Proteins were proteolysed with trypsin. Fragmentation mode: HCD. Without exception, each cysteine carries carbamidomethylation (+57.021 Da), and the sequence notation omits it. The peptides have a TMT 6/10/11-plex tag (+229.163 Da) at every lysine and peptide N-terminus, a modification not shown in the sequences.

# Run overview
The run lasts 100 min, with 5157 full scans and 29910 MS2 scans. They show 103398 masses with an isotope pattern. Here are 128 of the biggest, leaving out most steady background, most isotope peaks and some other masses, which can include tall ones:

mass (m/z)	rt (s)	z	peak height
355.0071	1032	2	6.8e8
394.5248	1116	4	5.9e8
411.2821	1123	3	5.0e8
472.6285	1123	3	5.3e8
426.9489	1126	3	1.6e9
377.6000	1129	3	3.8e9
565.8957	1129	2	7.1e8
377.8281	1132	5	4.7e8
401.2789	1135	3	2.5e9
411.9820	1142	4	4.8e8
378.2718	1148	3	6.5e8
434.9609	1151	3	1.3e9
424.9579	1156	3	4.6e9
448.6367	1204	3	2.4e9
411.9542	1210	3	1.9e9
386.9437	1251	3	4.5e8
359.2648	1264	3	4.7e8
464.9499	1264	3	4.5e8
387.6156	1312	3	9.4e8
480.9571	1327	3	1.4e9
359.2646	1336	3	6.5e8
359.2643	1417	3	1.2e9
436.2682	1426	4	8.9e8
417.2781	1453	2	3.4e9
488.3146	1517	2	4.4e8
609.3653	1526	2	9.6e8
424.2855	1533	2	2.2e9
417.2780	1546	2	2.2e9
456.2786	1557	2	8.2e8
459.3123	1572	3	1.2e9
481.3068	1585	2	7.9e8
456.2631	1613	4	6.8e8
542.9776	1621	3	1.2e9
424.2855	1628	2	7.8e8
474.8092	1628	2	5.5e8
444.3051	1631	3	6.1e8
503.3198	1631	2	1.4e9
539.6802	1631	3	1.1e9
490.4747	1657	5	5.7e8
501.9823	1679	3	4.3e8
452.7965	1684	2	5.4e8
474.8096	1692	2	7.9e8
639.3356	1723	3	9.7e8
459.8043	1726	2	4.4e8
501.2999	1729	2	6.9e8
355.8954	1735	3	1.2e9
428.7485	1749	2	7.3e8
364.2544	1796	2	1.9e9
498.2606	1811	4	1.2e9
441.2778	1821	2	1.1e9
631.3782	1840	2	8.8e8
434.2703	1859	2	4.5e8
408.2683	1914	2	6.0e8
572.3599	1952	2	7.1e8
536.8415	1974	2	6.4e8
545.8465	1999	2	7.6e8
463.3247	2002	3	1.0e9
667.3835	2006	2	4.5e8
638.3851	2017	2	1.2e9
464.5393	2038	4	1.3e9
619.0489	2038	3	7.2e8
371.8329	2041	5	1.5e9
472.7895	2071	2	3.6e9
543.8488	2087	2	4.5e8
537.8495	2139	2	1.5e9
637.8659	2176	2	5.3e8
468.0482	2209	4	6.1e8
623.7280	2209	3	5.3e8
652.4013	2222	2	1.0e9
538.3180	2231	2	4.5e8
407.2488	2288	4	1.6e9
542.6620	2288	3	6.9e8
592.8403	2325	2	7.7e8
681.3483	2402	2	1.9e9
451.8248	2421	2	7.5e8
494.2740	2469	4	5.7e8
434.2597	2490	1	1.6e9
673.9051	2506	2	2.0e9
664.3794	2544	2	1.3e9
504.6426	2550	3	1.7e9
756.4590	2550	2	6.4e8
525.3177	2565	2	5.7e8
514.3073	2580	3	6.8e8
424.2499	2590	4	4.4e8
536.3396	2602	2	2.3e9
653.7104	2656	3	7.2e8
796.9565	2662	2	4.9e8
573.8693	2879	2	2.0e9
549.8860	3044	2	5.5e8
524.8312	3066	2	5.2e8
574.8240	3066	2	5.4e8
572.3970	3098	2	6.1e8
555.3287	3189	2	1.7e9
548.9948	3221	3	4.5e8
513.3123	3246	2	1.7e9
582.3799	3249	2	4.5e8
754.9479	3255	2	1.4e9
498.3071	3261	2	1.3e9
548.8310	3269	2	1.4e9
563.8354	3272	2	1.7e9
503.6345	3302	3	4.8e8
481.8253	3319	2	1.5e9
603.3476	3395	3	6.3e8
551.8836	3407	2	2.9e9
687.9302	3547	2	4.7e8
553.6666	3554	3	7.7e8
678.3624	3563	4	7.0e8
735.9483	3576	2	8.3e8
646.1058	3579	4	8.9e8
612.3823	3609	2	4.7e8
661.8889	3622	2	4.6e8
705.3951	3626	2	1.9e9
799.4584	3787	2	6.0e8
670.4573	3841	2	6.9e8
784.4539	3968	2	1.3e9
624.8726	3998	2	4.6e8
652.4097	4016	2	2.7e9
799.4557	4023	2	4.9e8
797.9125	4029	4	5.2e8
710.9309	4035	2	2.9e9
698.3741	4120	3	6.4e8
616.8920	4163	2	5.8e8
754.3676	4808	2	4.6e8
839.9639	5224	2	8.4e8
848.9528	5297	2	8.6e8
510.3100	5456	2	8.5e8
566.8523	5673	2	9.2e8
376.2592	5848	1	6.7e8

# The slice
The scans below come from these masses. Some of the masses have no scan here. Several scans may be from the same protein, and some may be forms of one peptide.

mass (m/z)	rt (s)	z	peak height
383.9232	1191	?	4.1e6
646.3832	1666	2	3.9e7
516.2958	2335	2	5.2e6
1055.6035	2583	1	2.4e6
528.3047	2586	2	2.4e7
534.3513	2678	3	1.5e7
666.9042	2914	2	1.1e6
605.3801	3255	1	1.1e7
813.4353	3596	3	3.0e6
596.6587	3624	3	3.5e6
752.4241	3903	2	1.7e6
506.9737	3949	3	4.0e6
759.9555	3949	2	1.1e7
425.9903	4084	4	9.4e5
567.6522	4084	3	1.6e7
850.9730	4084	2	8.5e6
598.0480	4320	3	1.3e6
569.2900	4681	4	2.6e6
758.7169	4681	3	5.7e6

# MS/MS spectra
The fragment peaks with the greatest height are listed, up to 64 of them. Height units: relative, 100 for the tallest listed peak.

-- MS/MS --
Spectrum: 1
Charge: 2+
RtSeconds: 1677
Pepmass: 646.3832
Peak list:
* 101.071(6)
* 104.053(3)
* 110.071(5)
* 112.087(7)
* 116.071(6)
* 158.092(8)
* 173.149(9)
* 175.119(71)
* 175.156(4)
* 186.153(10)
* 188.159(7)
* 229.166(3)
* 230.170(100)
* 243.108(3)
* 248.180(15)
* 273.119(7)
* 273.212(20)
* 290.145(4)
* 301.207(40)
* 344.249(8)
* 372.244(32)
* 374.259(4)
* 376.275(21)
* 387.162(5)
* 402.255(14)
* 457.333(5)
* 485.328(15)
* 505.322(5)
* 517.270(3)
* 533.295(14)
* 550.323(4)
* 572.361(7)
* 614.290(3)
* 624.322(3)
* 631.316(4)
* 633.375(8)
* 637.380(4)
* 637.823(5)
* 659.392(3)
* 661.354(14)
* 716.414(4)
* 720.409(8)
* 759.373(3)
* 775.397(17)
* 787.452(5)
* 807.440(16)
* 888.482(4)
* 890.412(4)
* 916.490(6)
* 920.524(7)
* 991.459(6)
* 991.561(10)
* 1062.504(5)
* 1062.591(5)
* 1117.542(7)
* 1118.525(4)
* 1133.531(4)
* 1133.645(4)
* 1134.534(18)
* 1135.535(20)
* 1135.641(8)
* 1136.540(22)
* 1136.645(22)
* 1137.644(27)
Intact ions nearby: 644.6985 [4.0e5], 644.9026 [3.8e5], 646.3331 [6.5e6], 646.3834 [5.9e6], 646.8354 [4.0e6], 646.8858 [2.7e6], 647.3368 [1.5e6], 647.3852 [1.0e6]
Sequence: AAISSGAEK
Confidence: very strong
Peak identities: 230.170 [intact tag] | 273.212 [a1] | 301.207 [b1] | 344.249 [a2] | 372.244 [b2] | 376.275 [y1] | 457.333 [a3] | 485.328 [b3] | 505.322 [y2] | 572.361 [b4] | 633.375 [y4] | 637.380 [prec-18(2+)] | 659.392 [b5] | 716.414 [b6] | 720.409 [y5] | 787.452 [b7] | 807.440 [y6] | 916.490 [b8] | 920.524 [y7] | 991.561 [y8]
Apparently also in the isolation window: ATMQNLNDR [z=2] - 175.119 [y1] | 290.145 [y2] | 402.255 [b2] | 517.270 [y4] | 533.295 [b3] | 631.316 [y5] | 661.354 [b4] | 759.373 [y6] | 775.397 [b5] | 888.482 [b6] | 890.412 [y7] | 991.459 [y8]

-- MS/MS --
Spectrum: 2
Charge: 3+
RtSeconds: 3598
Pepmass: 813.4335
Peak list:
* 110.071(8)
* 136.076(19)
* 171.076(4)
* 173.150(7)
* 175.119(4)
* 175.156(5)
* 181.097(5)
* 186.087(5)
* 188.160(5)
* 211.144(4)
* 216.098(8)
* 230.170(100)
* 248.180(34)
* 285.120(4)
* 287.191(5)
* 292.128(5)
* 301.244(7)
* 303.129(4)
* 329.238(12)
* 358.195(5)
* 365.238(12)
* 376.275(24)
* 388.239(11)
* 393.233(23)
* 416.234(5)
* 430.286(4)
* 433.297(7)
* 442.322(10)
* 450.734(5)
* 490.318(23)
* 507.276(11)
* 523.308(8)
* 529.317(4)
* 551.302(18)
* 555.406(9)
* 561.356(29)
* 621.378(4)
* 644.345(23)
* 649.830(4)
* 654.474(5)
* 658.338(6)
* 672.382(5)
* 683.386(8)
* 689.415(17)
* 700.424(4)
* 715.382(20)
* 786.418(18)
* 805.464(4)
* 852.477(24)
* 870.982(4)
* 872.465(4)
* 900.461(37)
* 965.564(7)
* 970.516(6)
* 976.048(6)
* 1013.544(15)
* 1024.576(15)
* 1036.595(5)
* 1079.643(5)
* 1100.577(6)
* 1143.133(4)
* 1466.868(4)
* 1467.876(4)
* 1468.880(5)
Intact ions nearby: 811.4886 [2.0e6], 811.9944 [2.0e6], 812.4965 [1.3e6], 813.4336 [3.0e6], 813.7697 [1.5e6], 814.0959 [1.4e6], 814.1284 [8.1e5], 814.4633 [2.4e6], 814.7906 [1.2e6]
Sequence: GELDAANISNTSAIYQANK
Confidence: very strong
Peak identities: 136.076 [imm Y] | 186.087 [AN internal] | 216.098 [NT internal] | 230.170 [intact tag] | 285.120 [SNT-18 internal] | 287.191 [b1] | 292.128 [YQ internal] | 303.129 [SNT internal] | 376.275 [y1] | 388.239 [a2] | 416.234 [b2] | 490.318 [y2] | 529.317 [b3] | 561.356 [y3] | 644.345 [b4] | 672.382 [y4-17] | 689.415 [y4] | 715.382 [b5] | 786.418 [b6] | 852.477 [y5] | 872.465 [a7] | 900.461 [b7] | 965.564 [y6] | 1013.544 [b8] | 1036.595 [y7] | 1100.577 [b9]

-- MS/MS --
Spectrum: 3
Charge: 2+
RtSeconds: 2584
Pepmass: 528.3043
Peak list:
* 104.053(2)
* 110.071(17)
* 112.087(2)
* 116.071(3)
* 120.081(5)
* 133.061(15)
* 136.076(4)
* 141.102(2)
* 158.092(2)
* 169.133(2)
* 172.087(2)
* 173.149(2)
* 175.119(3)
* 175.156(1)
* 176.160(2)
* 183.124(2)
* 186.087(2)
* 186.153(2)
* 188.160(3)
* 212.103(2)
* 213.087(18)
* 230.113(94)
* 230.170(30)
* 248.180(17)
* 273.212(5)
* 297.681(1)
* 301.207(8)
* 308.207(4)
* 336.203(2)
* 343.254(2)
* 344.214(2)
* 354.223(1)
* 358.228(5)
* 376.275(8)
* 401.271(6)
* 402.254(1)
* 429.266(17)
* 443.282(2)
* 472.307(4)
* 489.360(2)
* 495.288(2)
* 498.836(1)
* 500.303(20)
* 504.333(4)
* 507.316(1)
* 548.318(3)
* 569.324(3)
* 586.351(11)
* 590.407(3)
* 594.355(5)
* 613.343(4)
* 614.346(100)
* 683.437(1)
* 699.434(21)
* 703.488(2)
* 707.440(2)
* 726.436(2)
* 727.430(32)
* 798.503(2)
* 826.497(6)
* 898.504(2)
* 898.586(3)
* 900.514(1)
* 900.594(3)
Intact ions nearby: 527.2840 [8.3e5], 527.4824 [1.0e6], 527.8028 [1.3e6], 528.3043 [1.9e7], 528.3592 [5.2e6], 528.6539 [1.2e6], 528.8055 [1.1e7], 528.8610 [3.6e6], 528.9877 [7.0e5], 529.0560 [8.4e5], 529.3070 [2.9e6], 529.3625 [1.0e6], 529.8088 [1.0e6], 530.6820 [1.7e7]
Sequence: AGAANIVPN
Confidence: very strong
Peak identities: 133.061 [y1] | 158.092 [AN-28 internal] | 186.087 [AN internal] | 212.103 [y2-18] | 213.087 [y2-17] | 230.113 [y2] | 230.170 [intact tag] | 273.212 [a1] | 301.207 [b1] | 358.228 [b2] | 401.271 [a3] | 429.266 [b3] | 472.307 [a4] | 500.303 [b4] | 586.351 [a5] | 614.346 [b5] | 699.434 [a6] | 727.430 [b6] | 798.503 [a7] | 826.497 [b7]

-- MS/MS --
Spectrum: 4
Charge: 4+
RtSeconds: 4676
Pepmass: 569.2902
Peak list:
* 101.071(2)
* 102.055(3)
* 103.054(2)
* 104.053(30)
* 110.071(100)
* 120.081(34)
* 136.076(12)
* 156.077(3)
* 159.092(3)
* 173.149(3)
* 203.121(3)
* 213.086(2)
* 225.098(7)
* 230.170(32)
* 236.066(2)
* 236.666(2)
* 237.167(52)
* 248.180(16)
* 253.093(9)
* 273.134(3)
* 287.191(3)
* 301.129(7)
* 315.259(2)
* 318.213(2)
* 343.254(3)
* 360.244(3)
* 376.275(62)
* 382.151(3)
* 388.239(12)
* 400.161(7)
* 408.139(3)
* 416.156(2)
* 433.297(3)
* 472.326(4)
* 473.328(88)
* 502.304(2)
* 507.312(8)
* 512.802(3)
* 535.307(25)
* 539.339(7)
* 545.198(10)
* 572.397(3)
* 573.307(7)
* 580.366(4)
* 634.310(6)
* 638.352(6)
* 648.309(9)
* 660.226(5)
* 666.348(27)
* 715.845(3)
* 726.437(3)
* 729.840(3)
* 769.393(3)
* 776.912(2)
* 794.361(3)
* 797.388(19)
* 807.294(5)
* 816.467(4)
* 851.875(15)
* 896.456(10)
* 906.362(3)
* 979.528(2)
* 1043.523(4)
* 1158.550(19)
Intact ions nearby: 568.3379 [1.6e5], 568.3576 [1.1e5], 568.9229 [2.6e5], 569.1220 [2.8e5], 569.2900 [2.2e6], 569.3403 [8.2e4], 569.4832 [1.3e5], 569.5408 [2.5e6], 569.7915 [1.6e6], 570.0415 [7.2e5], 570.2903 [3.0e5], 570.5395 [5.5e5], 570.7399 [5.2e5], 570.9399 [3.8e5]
Sequence: GTFMMVFDHYEDVPK
Confidence: very strong
Peak identities: 102.055 [imm E] | 104.053 [imm M] | 110.071 [imm H] | 120.081 [imm F] | 136.076 [imm Y] | 225.098 [DH-28 internal] | 230.170 [intact tag] | 237.167 [y2(2+)] | 253.093 [DH internal] | 273.134 [HY-28 internal] | 287.191 [b1] | 301.129 [HY internal] | 360.244 [a2] | 376.275 [y1] | 388.239 [b2] | 400.161 [FDH internal] | 408.139 [YED internal] | 416.156 [DHY internal] | 473.328 [y2] | 507.312 [a3] | 535.307 [b3] | 545.198 [DHYE internal] | 572.397 [y3] | 638.352 [a4] | 648.309 [b9(2+)] | 666.348 [b4] | 729.840 [b10(2+)] | 769.393 [a5] | 794.361 [b11(2+)] | 797.388 [b5] | 816.467 [y5] | 851.875 [b12(2+)] | 896.456 [b6] | 979.528 [y6] | 1043.523 [b7] | 1158.550 [b8]

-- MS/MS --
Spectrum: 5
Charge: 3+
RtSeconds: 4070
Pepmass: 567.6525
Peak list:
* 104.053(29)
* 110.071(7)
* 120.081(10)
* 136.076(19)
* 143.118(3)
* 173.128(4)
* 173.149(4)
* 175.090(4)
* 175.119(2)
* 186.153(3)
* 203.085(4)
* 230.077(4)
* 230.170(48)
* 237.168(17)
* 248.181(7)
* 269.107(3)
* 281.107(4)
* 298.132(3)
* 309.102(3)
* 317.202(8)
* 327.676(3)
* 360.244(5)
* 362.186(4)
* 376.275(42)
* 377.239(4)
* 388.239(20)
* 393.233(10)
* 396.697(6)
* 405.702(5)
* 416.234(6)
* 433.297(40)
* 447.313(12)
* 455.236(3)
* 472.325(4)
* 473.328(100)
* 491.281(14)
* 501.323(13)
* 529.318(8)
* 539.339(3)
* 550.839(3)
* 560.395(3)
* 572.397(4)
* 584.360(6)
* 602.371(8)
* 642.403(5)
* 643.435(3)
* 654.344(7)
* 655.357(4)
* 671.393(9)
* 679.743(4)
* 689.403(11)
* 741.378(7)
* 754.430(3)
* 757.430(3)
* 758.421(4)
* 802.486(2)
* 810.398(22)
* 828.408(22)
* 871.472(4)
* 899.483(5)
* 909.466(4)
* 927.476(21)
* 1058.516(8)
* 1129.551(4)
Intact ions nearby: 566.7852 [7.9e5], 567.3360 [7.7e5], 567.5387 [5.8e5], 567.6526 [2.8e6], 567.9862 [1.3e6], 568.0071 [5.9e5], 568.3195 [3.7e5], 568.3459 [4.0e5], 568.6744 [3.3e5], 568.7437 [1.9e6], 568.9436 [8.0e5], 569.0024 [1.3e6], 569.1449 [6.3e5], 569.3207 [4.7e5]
Sequence: FNYSSVMAVPK
Confidence: very strong
Peak identities: 104.053 [imm M] | 120.081 [imm F] | 136.076 [imm Y] | 175.090 [MA-28 internal] | 203.085 [MA internal] | 230.170 [intact tag] | 237.168 [y2(2+)] | 376.275 [y1] | 377.239 [b1] | 473.328 [y2] | 491.281 [b2] | 572.397 [y3] | 643.435 [y4] | 654.344 [b3] | 741.378 [b4] | 810.398 [b5-18] | 828.408 [b5] | 899.483 [a6] | 909.466 [b6-18] | 927.476 [b6] | 1058.516 [b7] | 1129.551 [b8]

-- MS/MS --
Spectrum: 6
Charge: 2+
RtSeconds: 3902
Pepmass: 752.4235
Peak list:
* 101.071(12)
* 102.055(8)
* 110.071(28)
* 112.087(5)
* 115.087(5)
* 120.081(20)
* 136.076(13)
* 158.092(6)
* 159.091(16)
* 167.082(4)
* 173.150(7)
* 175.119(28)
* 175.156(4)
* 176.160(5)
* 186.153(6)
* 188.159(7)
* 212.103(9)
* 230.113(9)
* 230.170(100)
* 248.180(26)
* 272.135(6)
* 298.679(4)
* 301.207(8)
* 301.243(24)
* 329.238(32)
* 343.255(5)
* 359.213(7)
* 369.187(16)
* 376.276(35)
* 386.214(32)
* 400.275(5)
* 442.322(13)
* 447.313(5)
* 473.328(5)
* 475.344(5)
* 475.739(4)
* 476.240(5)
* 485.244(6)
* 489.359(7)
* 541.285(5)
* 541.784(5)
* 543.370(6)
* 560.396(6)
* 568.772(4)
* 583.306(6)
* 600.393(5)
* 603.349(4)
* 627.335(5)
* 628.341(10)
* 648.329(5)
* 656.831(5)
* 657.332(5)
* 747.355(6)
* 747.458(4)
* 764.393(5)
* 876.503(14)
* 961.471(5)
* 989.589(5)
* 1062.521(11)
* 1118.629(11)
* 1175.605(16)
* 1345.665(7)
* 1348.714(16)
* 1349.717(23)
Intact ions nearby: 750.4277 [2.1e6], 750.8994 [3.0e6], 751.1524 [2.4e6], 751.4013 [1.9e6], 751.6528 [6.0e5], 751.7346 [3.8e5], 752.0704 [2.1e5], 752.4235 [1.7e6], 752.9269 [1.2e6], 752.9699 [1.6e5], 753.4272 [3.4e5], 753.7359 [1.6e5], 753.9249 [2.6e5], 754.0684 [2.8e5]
Sequence: VITGFELEPNR
Confidence: very strong
Peak identities: 102.055 [imm E] | 112.087 [imm R-17] | 120.081 [imm F] | 158.092 [y1-17] | 175.119 [y1] | 230.170 [intact tag] | 272.135 [y2-17] | 301.243 [a1] | 329.238 [b1] | 369.187 [y3-17] | 386.214 [y3] | 442.322 [b2] | 543.370 [b3] | 600.393 [b4] | 628.341 [y5] | 747.458 [b5] | 876.503 [b6] | 961.471 [y8] | 989.589 [b7] | 1062.521 [y9] | 1118.629 [b8] | 1175.605 [y10]

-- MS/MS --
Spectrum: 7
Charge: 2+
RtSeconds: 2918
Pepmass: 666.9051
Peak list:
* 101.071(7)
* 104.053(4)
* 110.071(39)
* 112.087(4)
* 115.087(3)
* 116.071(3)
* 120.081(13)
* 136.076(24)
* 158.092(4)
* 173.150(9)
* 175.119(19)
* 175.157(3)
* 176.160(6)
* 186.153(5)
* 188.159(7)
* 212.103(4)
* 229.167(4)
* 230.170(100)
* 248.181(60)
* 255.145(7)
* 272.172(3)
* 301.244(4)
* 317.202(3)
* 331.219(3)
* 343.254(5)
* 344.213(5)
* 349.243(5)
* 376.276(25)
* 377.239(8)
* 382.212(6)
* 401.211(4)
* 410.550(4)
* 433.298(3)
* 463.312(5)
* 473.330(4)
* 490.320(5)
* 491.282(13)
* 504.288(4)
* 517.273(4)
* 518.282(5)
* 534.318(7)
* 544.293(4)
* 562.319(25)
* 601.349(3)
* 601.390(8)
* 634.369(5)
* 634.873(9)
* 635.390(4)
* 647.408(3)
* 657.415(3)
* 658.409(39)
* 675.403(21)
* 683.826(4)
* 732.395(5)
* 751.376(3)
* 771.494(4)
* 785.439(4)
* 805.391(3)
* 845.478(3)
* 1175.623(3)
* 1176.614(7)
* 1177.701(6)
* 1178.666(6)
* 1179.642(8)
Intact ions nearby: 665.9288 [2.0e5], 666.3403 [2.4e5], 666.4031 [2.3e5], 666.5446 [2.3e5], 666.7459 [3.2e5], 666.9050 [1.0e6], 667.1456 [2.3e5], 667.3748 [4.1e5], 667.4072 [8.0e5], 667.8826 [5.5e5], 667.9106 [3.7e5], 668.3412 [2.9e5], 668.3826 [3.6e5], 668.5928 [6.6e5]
Sequence: FNAIPANK
Confidence: moderate
Peak identities: 120.081 [imm F] | 230.170 [intact tag] | 349.243 [a1] | 376.276 [y1] | 377.239 [b1] | 490.320 [y2] | 491.282 [b2] | 562.319 [b3] | 647.408 [a4] | 658.409 [y4] | 675.403 [b4] | 771.494 [y5]

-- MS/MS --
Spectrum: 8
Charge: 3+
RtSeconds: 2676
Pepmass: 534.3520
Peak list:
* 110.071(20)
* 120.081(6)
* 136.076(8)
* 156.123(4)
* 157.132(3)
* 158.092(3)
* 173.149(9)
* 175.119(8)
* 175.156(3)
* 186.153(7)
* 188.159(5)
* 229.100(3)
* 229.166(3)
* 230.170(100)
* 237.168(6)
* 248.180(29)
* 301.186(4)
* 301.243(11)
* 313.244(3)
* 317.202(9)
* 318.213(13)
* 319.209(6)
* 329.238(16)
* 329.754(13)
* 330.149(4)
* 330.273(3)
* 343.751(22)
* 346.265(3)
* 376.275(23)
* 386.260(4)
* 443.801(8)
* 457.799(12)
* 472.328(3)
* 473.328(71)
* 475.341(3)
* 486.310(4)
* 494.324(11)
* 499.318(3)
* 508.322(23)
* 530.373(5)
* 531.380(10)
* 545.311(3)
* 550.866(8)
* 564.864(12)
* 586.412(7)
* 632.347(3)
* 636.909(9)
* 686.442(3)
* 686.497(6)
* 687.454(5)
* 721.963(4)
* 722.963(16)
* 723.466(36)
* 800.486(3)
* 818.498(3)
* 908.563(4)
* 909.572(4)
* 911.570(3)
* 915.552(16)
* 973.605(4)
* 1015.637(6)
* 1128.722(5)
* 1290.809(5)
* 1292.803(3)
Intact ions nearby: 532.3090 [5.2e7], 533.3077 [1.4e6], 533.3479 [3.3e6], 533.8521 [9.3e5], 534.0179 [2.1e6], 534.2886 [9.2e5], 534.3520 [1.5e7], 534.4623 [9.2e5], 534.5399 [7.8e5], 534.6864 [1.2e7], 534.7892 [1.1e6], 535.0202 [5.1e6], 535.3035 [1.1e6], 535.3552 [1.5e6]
Sequence: VKPMTLPK
Confidence: very strong
Peak identities: 230.170 [intact tag] | 237.168 [y2(2+)] | 301.243 [a1] | 329.238 [b1] | 330.149 [PMT internal] | 343.751 [b2(2+)] | 376.275 [y1] | 457.799 [b4(2+)] | 473.328 [y2] | 499.318 [b5-18(2+)] | 508.322 [b5(2+)] | 564.864 [b6(2+)] | 586.412 [y3] | 636.909 [y7(2+)] | 686.497 [b2] | 687.454 [y4] | 800.486 [y5-18] | 818.498 [y5] | 915.552 [y6] | 1015.637 [b5] | 1128.722 [b6]

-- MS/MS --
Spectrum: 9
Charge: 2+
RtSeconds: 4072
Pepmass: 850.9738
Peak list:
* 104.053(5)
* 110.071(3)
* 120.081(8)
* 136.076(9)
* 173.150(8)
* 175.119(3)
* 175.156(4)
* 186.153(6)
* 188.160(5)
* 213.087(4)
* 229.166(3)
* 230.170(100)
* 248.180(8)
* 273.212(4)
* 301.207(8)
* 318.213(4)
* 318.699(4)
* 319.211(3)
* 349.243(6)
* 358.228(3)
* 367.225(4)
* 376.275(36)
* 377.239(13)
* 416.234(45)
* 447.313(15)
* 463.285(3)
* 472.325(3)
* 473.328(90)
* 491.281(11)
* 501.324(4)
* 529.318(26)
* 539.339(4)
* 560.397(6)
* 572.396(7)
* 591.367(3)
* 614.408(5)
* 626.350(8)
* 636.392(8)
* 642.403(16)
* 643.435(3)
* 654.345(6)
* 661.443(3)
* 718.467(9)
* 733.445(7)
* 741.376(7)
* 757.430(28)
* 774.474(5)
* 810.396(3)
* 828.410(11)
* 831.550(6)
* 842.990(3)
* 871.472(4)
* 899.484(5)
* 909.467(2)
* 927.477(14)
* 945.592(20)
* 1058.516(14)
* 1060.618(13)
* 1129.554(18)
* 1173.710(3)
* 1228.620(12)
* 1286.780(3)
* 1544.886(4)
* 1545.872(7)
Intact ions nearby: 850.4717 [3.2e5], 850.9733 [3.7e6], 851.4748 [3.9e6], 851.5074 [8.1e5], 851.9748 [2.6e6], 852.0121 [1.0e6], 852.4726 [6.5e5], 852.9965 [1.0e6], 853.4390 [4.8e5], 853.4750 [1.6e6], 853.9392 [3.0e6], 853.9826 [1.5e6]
Same neutral mass as scan 5, at another charge and at about the same time. Shared peaks include scan 5's b5, b6, b7, b8, y1, y2, y3 and y4.
Sequence: FNYSSVMAVPK
Confidence: very strong
Peak identities: 104.053 [imm M] | 120.081 [imm F] | 136.076 [imm Y] | 230.170 [intact tag] | 349.243 [a1] | 376.275 [y1] | 377.239 [b1] | 463.285 [a2] | 473.328 [y2] | 491.281 [b2] | 572.396 [y3] | 626.350 [a3] | 643.435 [y4] | 654.345 [b3] | 741.376 [b4] | 774.474 [y5] | 810.396 [b5-18] | 828.410 [b5] | 899.484 [a6] | 909.467 [b6-18] | 927.477 [b6] | 1058.516 [b7] | 1129.554 [b8] | 1228.620 [b9]

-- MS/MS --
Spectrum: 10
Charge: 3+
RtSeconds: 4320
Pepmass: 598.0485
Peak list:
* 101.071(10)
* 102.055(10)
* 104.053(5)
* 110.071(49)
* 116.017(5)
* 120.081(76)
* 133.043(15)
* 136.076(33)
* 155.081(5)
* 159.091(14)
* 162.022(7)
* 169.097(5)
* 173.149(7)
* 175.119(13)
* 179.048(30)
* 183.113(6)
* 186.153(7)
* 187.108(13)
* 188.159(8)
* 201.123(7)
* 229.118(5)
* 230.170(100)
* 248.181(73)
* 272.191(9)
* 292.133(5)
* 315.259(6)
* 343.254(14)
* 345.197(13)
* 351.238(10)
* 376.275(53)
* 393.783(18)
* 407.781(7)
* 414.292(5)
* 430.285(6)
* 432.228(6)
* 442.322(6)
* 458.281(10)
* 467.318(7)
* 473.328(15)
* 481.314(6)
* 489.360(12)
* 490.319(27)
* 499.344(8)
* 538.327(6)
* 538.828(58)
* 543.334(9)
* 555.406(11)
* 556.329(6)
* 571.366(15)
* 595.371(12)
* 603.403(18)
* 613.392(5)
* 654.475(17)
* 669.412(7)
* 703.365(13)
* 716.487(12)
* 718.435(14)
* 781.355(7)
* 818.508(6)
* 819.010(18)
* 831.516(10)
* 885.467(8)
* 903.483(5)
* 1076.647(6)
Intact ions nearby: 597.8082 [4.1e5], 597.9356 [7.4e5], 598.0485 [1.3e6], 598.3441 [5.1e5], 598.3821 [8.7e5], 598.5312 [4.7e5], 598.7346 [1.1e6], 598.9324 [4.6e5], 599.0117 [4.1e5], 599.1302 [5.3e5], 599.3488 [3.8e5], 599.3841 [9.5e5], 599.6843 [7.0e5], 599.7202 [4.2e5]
Sequence: KNLFDLINK
Confidence: very strong
Peak identities: 120.081 [imm F] | 230.170 [intact tag] | 351.238 [b2(2+)] | 376.275 [y1] | 407.781 [b3(2+)] | 481.314 [b4(2+)] | 490.319 [y2] | 538.828 [b5(2+)] | 595.371 [b6(2+)] | 603.403 [y3] | 716.487 [y4] | 831.516 [y5] | 1076.647 [b5]

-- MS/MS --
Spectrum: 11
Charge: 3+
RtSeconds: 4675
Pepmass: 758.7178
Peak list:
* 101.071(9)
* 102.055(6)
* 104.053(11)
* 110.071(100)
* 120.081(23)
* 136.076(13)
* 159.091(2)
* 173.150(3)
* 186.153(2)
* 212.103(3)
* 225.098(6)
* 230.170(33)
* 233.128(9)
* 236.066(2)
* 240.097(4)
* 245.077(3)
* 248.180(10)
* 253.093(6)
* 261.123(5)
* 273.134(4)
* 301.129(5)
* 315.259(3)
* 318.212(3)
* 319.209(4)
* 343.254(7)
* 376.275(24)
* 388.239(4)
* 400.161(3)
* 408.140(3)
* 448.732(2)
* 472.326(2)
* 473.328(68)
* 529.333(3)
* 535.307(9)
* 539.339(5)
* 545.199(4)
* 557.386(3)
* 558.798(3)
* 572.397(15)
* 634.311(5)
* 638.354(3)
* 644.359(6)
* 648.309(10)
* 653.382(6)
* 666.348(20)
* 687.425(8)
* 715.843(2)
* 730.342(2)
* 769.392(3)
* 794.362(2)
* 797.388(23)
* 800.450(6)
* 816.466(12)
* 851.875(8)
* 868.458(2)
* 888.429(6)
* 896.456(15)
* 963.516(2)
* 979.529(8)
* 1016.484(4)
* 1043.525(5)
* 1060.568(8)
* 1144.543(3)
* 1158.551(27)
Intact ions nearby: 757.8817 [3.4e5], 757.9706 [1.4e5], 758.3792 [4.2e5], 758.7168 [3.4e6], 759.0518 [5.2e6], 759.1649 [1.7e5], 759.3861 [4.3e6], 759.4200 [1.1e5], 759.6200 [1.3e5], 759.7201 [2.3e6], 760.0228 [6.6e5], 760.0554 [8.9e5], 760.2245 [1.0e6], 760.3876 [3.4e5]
The same neutral mass as scan 4, in a different charge state and at about the same time. Recurring here: that scan's b9(2+), b11(2+), b12(2+), y1, y2, y3, y5 and y6.
Sequence: GTFMMVFDHYEDVPK
Confidence: very strong
Peak identities: 102.055 [imm E] | 104.053 [imm M] | 110.071 [imm H] | 120.081 [imm F] | 136.076 [imm Y] | 225.098 [DH-28 internal] | 230.170 [intact tag] | 245.077 [ED internal] | 253.093 [DH internal] | 273.134 [HY-28 internal] | 301.129 [HY internal] | 376.275 [y1] | 388.239 [b2] | 400.161 [FDH internal] | 408.140 [YED internal] | 473.328 [y2] | 535.307 [b3] | 545.199 [DHYE internal] | 558.798 [y7(2+)] | 572.397 [y3] | 638.354 [a4] | 648.309 [b9(2+)] | 666.348 [b4] | 687.425 [y4] | 769.392 [a5] | 794.362 [b11(2+)] | 797.388 [b5] | 816.466 [y5] | 851.875 [b12(2+)] | 868.458 [a6] | 896.456 [b6] | 979.529 [y6] | 1043.525 [b7] | 1158.551 [b8]
Apparently also in the isolation window: LWDDEQQAPYFNYK [z=3] - 529.333 [b2] | 539.339 [y2] | 644.359 [b3] | 653.382 [y3] | 800.450 [y4] | 888.429 [b5] | 963.516 [y5] | 1016.484 [b6] | 1060.568 [y6] | 1144.543 [b7]

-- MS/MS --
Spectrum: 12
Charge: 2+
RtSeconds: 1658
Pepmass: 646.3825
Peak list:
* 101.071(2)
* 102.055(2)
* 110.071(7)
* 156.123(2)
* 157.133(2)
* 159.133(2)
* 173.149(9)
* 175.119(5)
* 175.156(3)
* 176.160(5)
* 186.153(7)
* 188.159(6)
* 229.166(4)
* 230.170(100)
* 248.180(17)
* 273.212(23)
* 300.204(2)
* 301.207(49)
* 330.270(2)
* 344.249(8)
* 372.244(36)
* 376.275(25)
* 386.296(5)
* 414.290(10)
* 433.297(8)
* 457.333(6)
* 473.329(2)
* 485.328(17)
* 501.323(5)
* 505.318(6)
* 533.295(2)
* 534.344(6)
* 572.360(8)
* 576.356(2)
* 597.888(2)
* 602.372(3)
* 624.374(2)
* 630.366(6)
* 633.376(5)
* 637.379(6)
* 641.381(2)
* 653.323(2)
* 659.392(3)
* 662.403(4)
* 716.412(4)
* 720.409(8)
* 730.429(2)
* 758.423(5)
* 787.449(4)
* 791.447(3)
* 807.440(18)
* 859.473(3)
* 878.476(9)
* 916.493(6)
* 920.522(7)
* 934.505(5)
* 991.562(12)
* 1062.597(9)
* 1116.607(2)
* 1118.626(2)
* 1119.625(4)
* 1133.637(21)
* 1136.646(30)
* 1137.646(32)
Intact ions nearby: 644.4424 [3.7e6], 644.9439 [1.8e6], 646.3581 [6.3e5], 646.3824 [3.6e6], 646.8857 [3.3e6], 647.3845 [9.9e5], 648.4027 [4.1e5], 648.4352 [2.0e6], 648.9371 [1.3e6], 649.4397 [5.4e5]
The same precursor as scan 1 and at about the same time. Shared peaks include scan 1's b8, y1, y2, y4, y5, y6, y7 and y8.
Sequence: AAISSGAEK
Confidence: very strong
Peak identities: 102.055 [imm E] | 230.170 [intact tag] | 273.212 [a1] | 301.207 [b1] | 344.249 [a2] | 372.244 [b2] | 376.275 [y1] | 457.333 [a3] | 485.328 [b3] | 505.318 [y2] | 572.360 [b4] | 576.356 [y3] | 633.376 [y4] | 637.379 [prec-18(2+)] | 641.381 [b5-18] | 659.392 [b5] | 716.412 [b6] | 720.409 [y5] | 787.449 [b7] | 807.440 [y6] | 916.493 [b8] | 920.522 [y7] | 991.562 [y8]

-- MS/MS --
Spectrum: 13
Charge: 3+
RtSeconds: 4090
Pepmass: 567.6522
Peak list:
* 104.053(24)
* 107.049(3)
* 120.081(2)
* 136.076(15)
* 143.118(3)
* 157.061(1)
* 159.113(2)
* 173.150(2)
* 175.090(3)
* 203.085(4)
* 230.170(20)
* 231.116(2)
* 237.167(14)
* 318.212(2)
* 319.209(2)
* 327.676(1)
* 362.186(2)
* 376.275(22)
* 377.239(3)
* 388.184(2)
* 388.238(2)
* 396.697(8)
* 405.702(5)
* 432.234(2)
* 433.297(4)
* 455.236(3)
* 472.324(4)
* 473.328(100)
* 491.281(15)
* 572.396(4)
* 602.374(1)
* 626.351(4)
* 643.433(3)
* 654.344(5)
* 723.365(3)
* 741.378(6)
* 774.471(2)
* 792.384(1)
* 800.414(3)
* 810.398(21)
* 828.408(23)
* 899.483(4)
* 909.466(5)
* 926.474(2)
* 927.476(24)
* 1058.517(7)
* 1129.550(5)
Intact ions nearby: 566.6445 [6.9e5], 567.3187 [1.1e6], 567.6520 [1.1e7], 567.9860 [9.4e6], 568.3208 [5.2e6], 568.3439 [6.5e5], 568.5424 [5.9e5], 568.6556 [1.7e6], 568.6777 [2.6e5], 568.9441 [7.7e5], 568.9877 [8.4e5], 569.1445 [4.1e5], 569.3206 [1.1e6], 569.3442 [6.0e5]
The same precursor as scan 5 and at about the same time. Recurring here: scan 5's b6, b7, b8, y1, y2, y2(2+), y3 and y4.
Sequence: FNYSSVMAVPK
Confidence: very strong
Peak identities: 104.053 [imm M] | 120.081 [imm F] | 136.076 [imm Y] | 175.090 [MA-28 internal] | 203.085 [MA internal] | 230.170 [intact tag] | 231.116 [VM internal] | 237.167 [y2(2+)] | 376.275 [y1] | 377.239 [b1] | 473.328 [y2] | 491.281 [b2] | 572.396 [y3] | 626.351 [a3] | 643.433 [y4] | 654.344 [b3] | 723.365 [b4-18] | 741.378 [b4] | 774.471 [y5] | 800.414 [a5] | 810.398 [b5-18] | 828.408 [b5] | 899.483 [a6] | 909.466 [b6-18] | 927.476 [b6] | 1058.517 [b7] | 1129.550 [b8]

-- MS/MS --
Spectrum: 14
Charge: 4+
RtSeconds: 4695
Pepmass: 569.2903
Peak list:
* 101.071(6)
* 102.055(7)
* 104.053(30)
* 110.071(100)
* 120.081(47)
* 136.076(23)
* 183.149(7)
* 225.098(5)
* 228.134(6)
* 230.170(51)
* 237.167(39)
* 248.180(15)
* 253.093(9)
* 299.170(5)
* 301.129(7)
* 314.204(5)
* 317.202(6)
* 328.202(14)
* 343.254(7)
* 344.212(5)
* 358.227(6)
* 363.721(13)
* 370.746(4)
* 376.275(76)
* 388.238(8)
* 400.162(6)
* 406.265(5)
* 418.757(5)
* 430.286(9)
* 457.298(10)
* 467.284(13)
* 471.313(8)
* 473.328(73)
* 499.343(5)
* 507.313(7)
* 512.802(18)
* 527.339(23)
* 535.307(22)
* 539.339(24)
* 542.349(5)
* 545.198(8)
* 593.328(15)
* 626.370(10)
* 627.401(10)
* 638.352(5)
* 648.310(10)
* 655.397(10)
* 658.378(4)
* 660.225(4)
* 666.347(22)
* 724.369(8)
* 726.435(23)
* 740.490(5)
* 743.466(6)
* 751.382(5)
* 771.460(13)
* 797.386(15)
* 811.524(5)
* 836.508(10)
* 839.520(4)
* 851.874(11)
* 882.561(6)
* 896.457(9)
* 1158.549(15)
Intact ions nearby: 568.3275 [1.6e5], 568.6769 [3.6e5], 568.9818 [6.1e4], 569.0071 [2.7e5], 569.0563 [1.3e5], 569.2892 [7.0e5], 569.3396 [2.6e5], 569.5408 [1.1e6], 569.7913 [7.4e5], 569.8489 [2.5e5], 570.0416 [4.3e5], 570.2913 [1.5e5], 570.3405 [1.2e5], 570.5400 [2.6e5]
Same precursor as scan 4 and at about the same time. Shared peaks include scan 4's b5, b6, b8, b9(2+), b12(2+), y1, y2 and y2(2+).
Sequence: GTFMMVFDHYEDVPK
Confidence: very strong
Peak identities: 102.055 [imm E] | 104.053 [imm M] | 110.071 [imm H] | 120.081 [imm F] | 136.076 [imm Y] | 225.098 [DH-28 internal] | 230.170 [intact tag] | 237.167 [y2(2+)] | 253.093 [DH internal] | 301.129 [HY internal] | 344.212 [y4(2+)] | 376.275 [y1] | 388.238 [b2] | 400.162 [FDH internal] | 473.328 [y2] | 507.313 [a3] | 535.307 [b3] | 545.198 [DHYE internal] | 638.352 [a4] | 648.310 [b9(2+)] | 666.347 [b4] | 797.386 [b5] | 851.874 [b12(2+)] | 896.457 [b6] | 1158.549 [b8]

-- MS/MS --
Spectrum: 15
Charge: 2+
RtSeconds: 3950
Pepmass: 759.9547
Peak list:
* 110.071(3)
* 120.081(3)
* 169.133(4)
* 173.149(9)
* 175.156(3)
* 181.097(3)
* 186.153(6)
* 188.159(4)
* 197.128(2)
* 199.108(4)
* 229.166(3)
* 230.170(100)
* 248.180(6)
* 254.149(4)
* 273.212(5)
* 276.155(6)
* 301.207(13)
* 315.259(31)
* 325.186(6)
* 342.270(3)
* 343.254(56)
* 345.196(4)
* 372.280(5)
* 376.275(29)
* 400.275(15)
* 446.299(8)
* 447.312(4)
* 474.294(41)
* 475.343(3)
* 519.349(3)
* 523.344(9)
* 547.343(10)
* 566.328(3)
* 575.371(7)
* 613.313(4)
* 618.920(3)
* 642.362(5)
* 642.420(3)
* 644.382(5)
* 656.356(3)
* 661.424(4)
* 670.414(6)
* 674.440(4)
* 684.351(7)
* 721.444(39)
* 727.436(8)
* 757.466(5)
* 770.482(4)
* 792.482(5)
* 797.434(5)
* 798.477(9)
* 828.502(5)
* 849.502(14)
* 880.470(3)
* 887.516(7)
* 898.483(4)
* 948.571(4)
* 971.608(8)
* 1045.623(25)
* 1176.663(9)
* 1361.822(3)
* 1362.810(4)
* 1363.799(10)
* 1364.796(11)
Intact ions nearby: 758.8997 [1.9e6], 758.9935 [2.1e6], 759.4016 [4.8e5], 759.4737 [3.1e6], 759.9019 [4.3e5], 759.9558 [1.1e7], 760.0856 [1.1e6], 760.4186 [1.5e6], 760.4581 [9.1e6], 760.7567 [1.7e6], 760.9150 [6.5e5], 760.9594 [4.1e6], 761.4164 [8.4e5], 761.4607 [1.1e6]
Sequence: IMPVGAPTFK
Confidence: very strong
Peak identities: 120.081 [imm F] | 169.133 [PV-28 internal] | 181.097 [PT-18 internal] | 197.128 [PV internal] | 199.108 [PT internal] | 230.170 [intact tag] | 254.149 [PVG internal] | 315.259 [a1] | 325.186 [PVGA internal] | 343.254 [b1] | 376.275 [y1] | 446.299 [a2] | 474.294 [b2] | 523.344 [y2] | 642.420 [a4] | 670.414 [b4] | 721.444 [y4] | 727.436 [b5] | 770.482 [a6] | 792.482 [y5] | 798.477 [b6] | 849.502 [y6] | 948.571 [y7] | 1045.623 [y8] | 1176.663 [y9]

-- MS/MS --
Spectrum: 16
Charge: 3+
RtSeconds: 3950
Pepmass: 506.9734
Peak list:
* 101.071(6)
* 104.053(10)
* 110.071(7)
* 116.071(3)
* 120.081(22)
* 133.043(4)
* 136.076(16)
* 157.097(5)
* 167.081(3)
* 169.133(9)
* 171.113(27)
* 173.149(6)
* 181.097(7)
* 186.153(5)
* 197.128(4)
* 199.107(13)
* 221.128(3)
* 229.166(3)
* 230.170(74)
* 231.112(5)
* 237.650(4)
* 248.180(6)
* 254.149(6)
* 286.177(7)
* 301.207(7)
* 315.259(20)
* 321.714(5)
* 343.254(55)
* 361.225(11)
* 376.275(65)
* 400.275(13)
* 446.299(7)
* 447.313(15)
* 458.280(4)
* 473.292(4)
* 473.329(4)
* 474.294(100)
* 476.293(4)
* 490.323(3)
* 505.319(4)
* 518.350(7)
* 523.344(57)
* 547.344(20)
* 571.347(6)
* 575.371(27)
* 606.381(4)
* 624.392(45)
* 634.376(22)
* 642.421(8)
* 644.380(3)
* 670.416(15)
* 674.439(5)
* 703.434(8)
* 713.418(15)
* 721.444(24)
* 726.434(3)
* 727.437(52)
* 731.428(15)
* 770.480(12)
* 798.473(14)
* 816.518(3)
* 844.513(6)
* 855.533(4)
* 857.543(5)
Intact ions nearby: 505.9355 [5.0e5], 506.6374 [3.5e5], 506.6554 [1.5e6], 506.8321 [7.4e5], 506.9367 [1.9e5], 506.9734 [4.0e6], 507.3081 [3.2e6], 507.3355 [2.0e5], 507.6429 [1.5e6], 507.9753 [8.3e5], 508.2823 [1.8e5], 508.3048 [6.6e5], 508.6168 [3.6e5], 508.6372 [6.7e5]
The same neutral mass as scan 15, at another charge and at about the same time. Shared peaks include scan 15's b1, b2, b4, b5, b6, y1, y2 and y4.
Sequence: IMPVGAPTFK
Confidence: very strong
Peak identities: 104.053 [imm M] | 120.081 [imm F] | 157.097 [VG internal] | 169.133 [PV-28 internal] | 171.113 [PT-28 internal] | 181.097 [PT-18 internal] | 197.128 [PV internal] | 199.107 [PT internal] | 230.170 [intact tag] | 254.149 [PVG internal] | 315.259 [a1] | 343.254 [b1] | 361.225 [y4(2+)] | 376.275 [y1] | 446.299 [a2] | 474.294 [b2] | 523.344 [y2] | 571.347 [b3] | 606.381 [y3-18] | 624.392 [y3] | 642.421 [a4] | 670.416 [b4] | 703.434 [y4-18] | 721.444 [y4] | 727.437 [b5] | 770.480 [a6] | 798.473 [b6]

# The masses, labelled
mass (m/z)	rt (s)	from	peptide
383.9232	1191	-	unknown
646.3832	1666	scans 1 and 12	AAISSGAEK
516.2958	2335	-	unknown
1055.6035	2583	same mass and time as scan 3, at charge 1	AGAANIVPN
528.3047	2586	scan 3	AGAANIVPN
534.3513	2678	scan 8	VKPMTLPK
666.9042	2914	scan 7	FNAIPANK (uncertain)
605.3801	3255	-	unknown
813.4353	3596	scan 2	GELDAANISNTSAIYQANK
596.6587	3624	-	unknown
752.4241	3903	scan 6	VITGFELEPNR
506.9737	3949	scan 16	IMPVGAPTFK
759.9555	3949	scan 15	IMPVGAPTFK
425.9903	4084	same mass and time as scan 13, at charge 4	FNYSSVMAVPK
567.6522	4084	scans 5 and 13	FNYSSVMAVPK
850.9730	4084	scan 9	FNYSSVMAVPK
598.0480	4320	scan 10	KNLFDLINK
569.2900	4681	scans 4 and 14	GTFMMVFDHYEDVPK
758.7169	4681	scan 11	GTFMMVFDHYEDVPK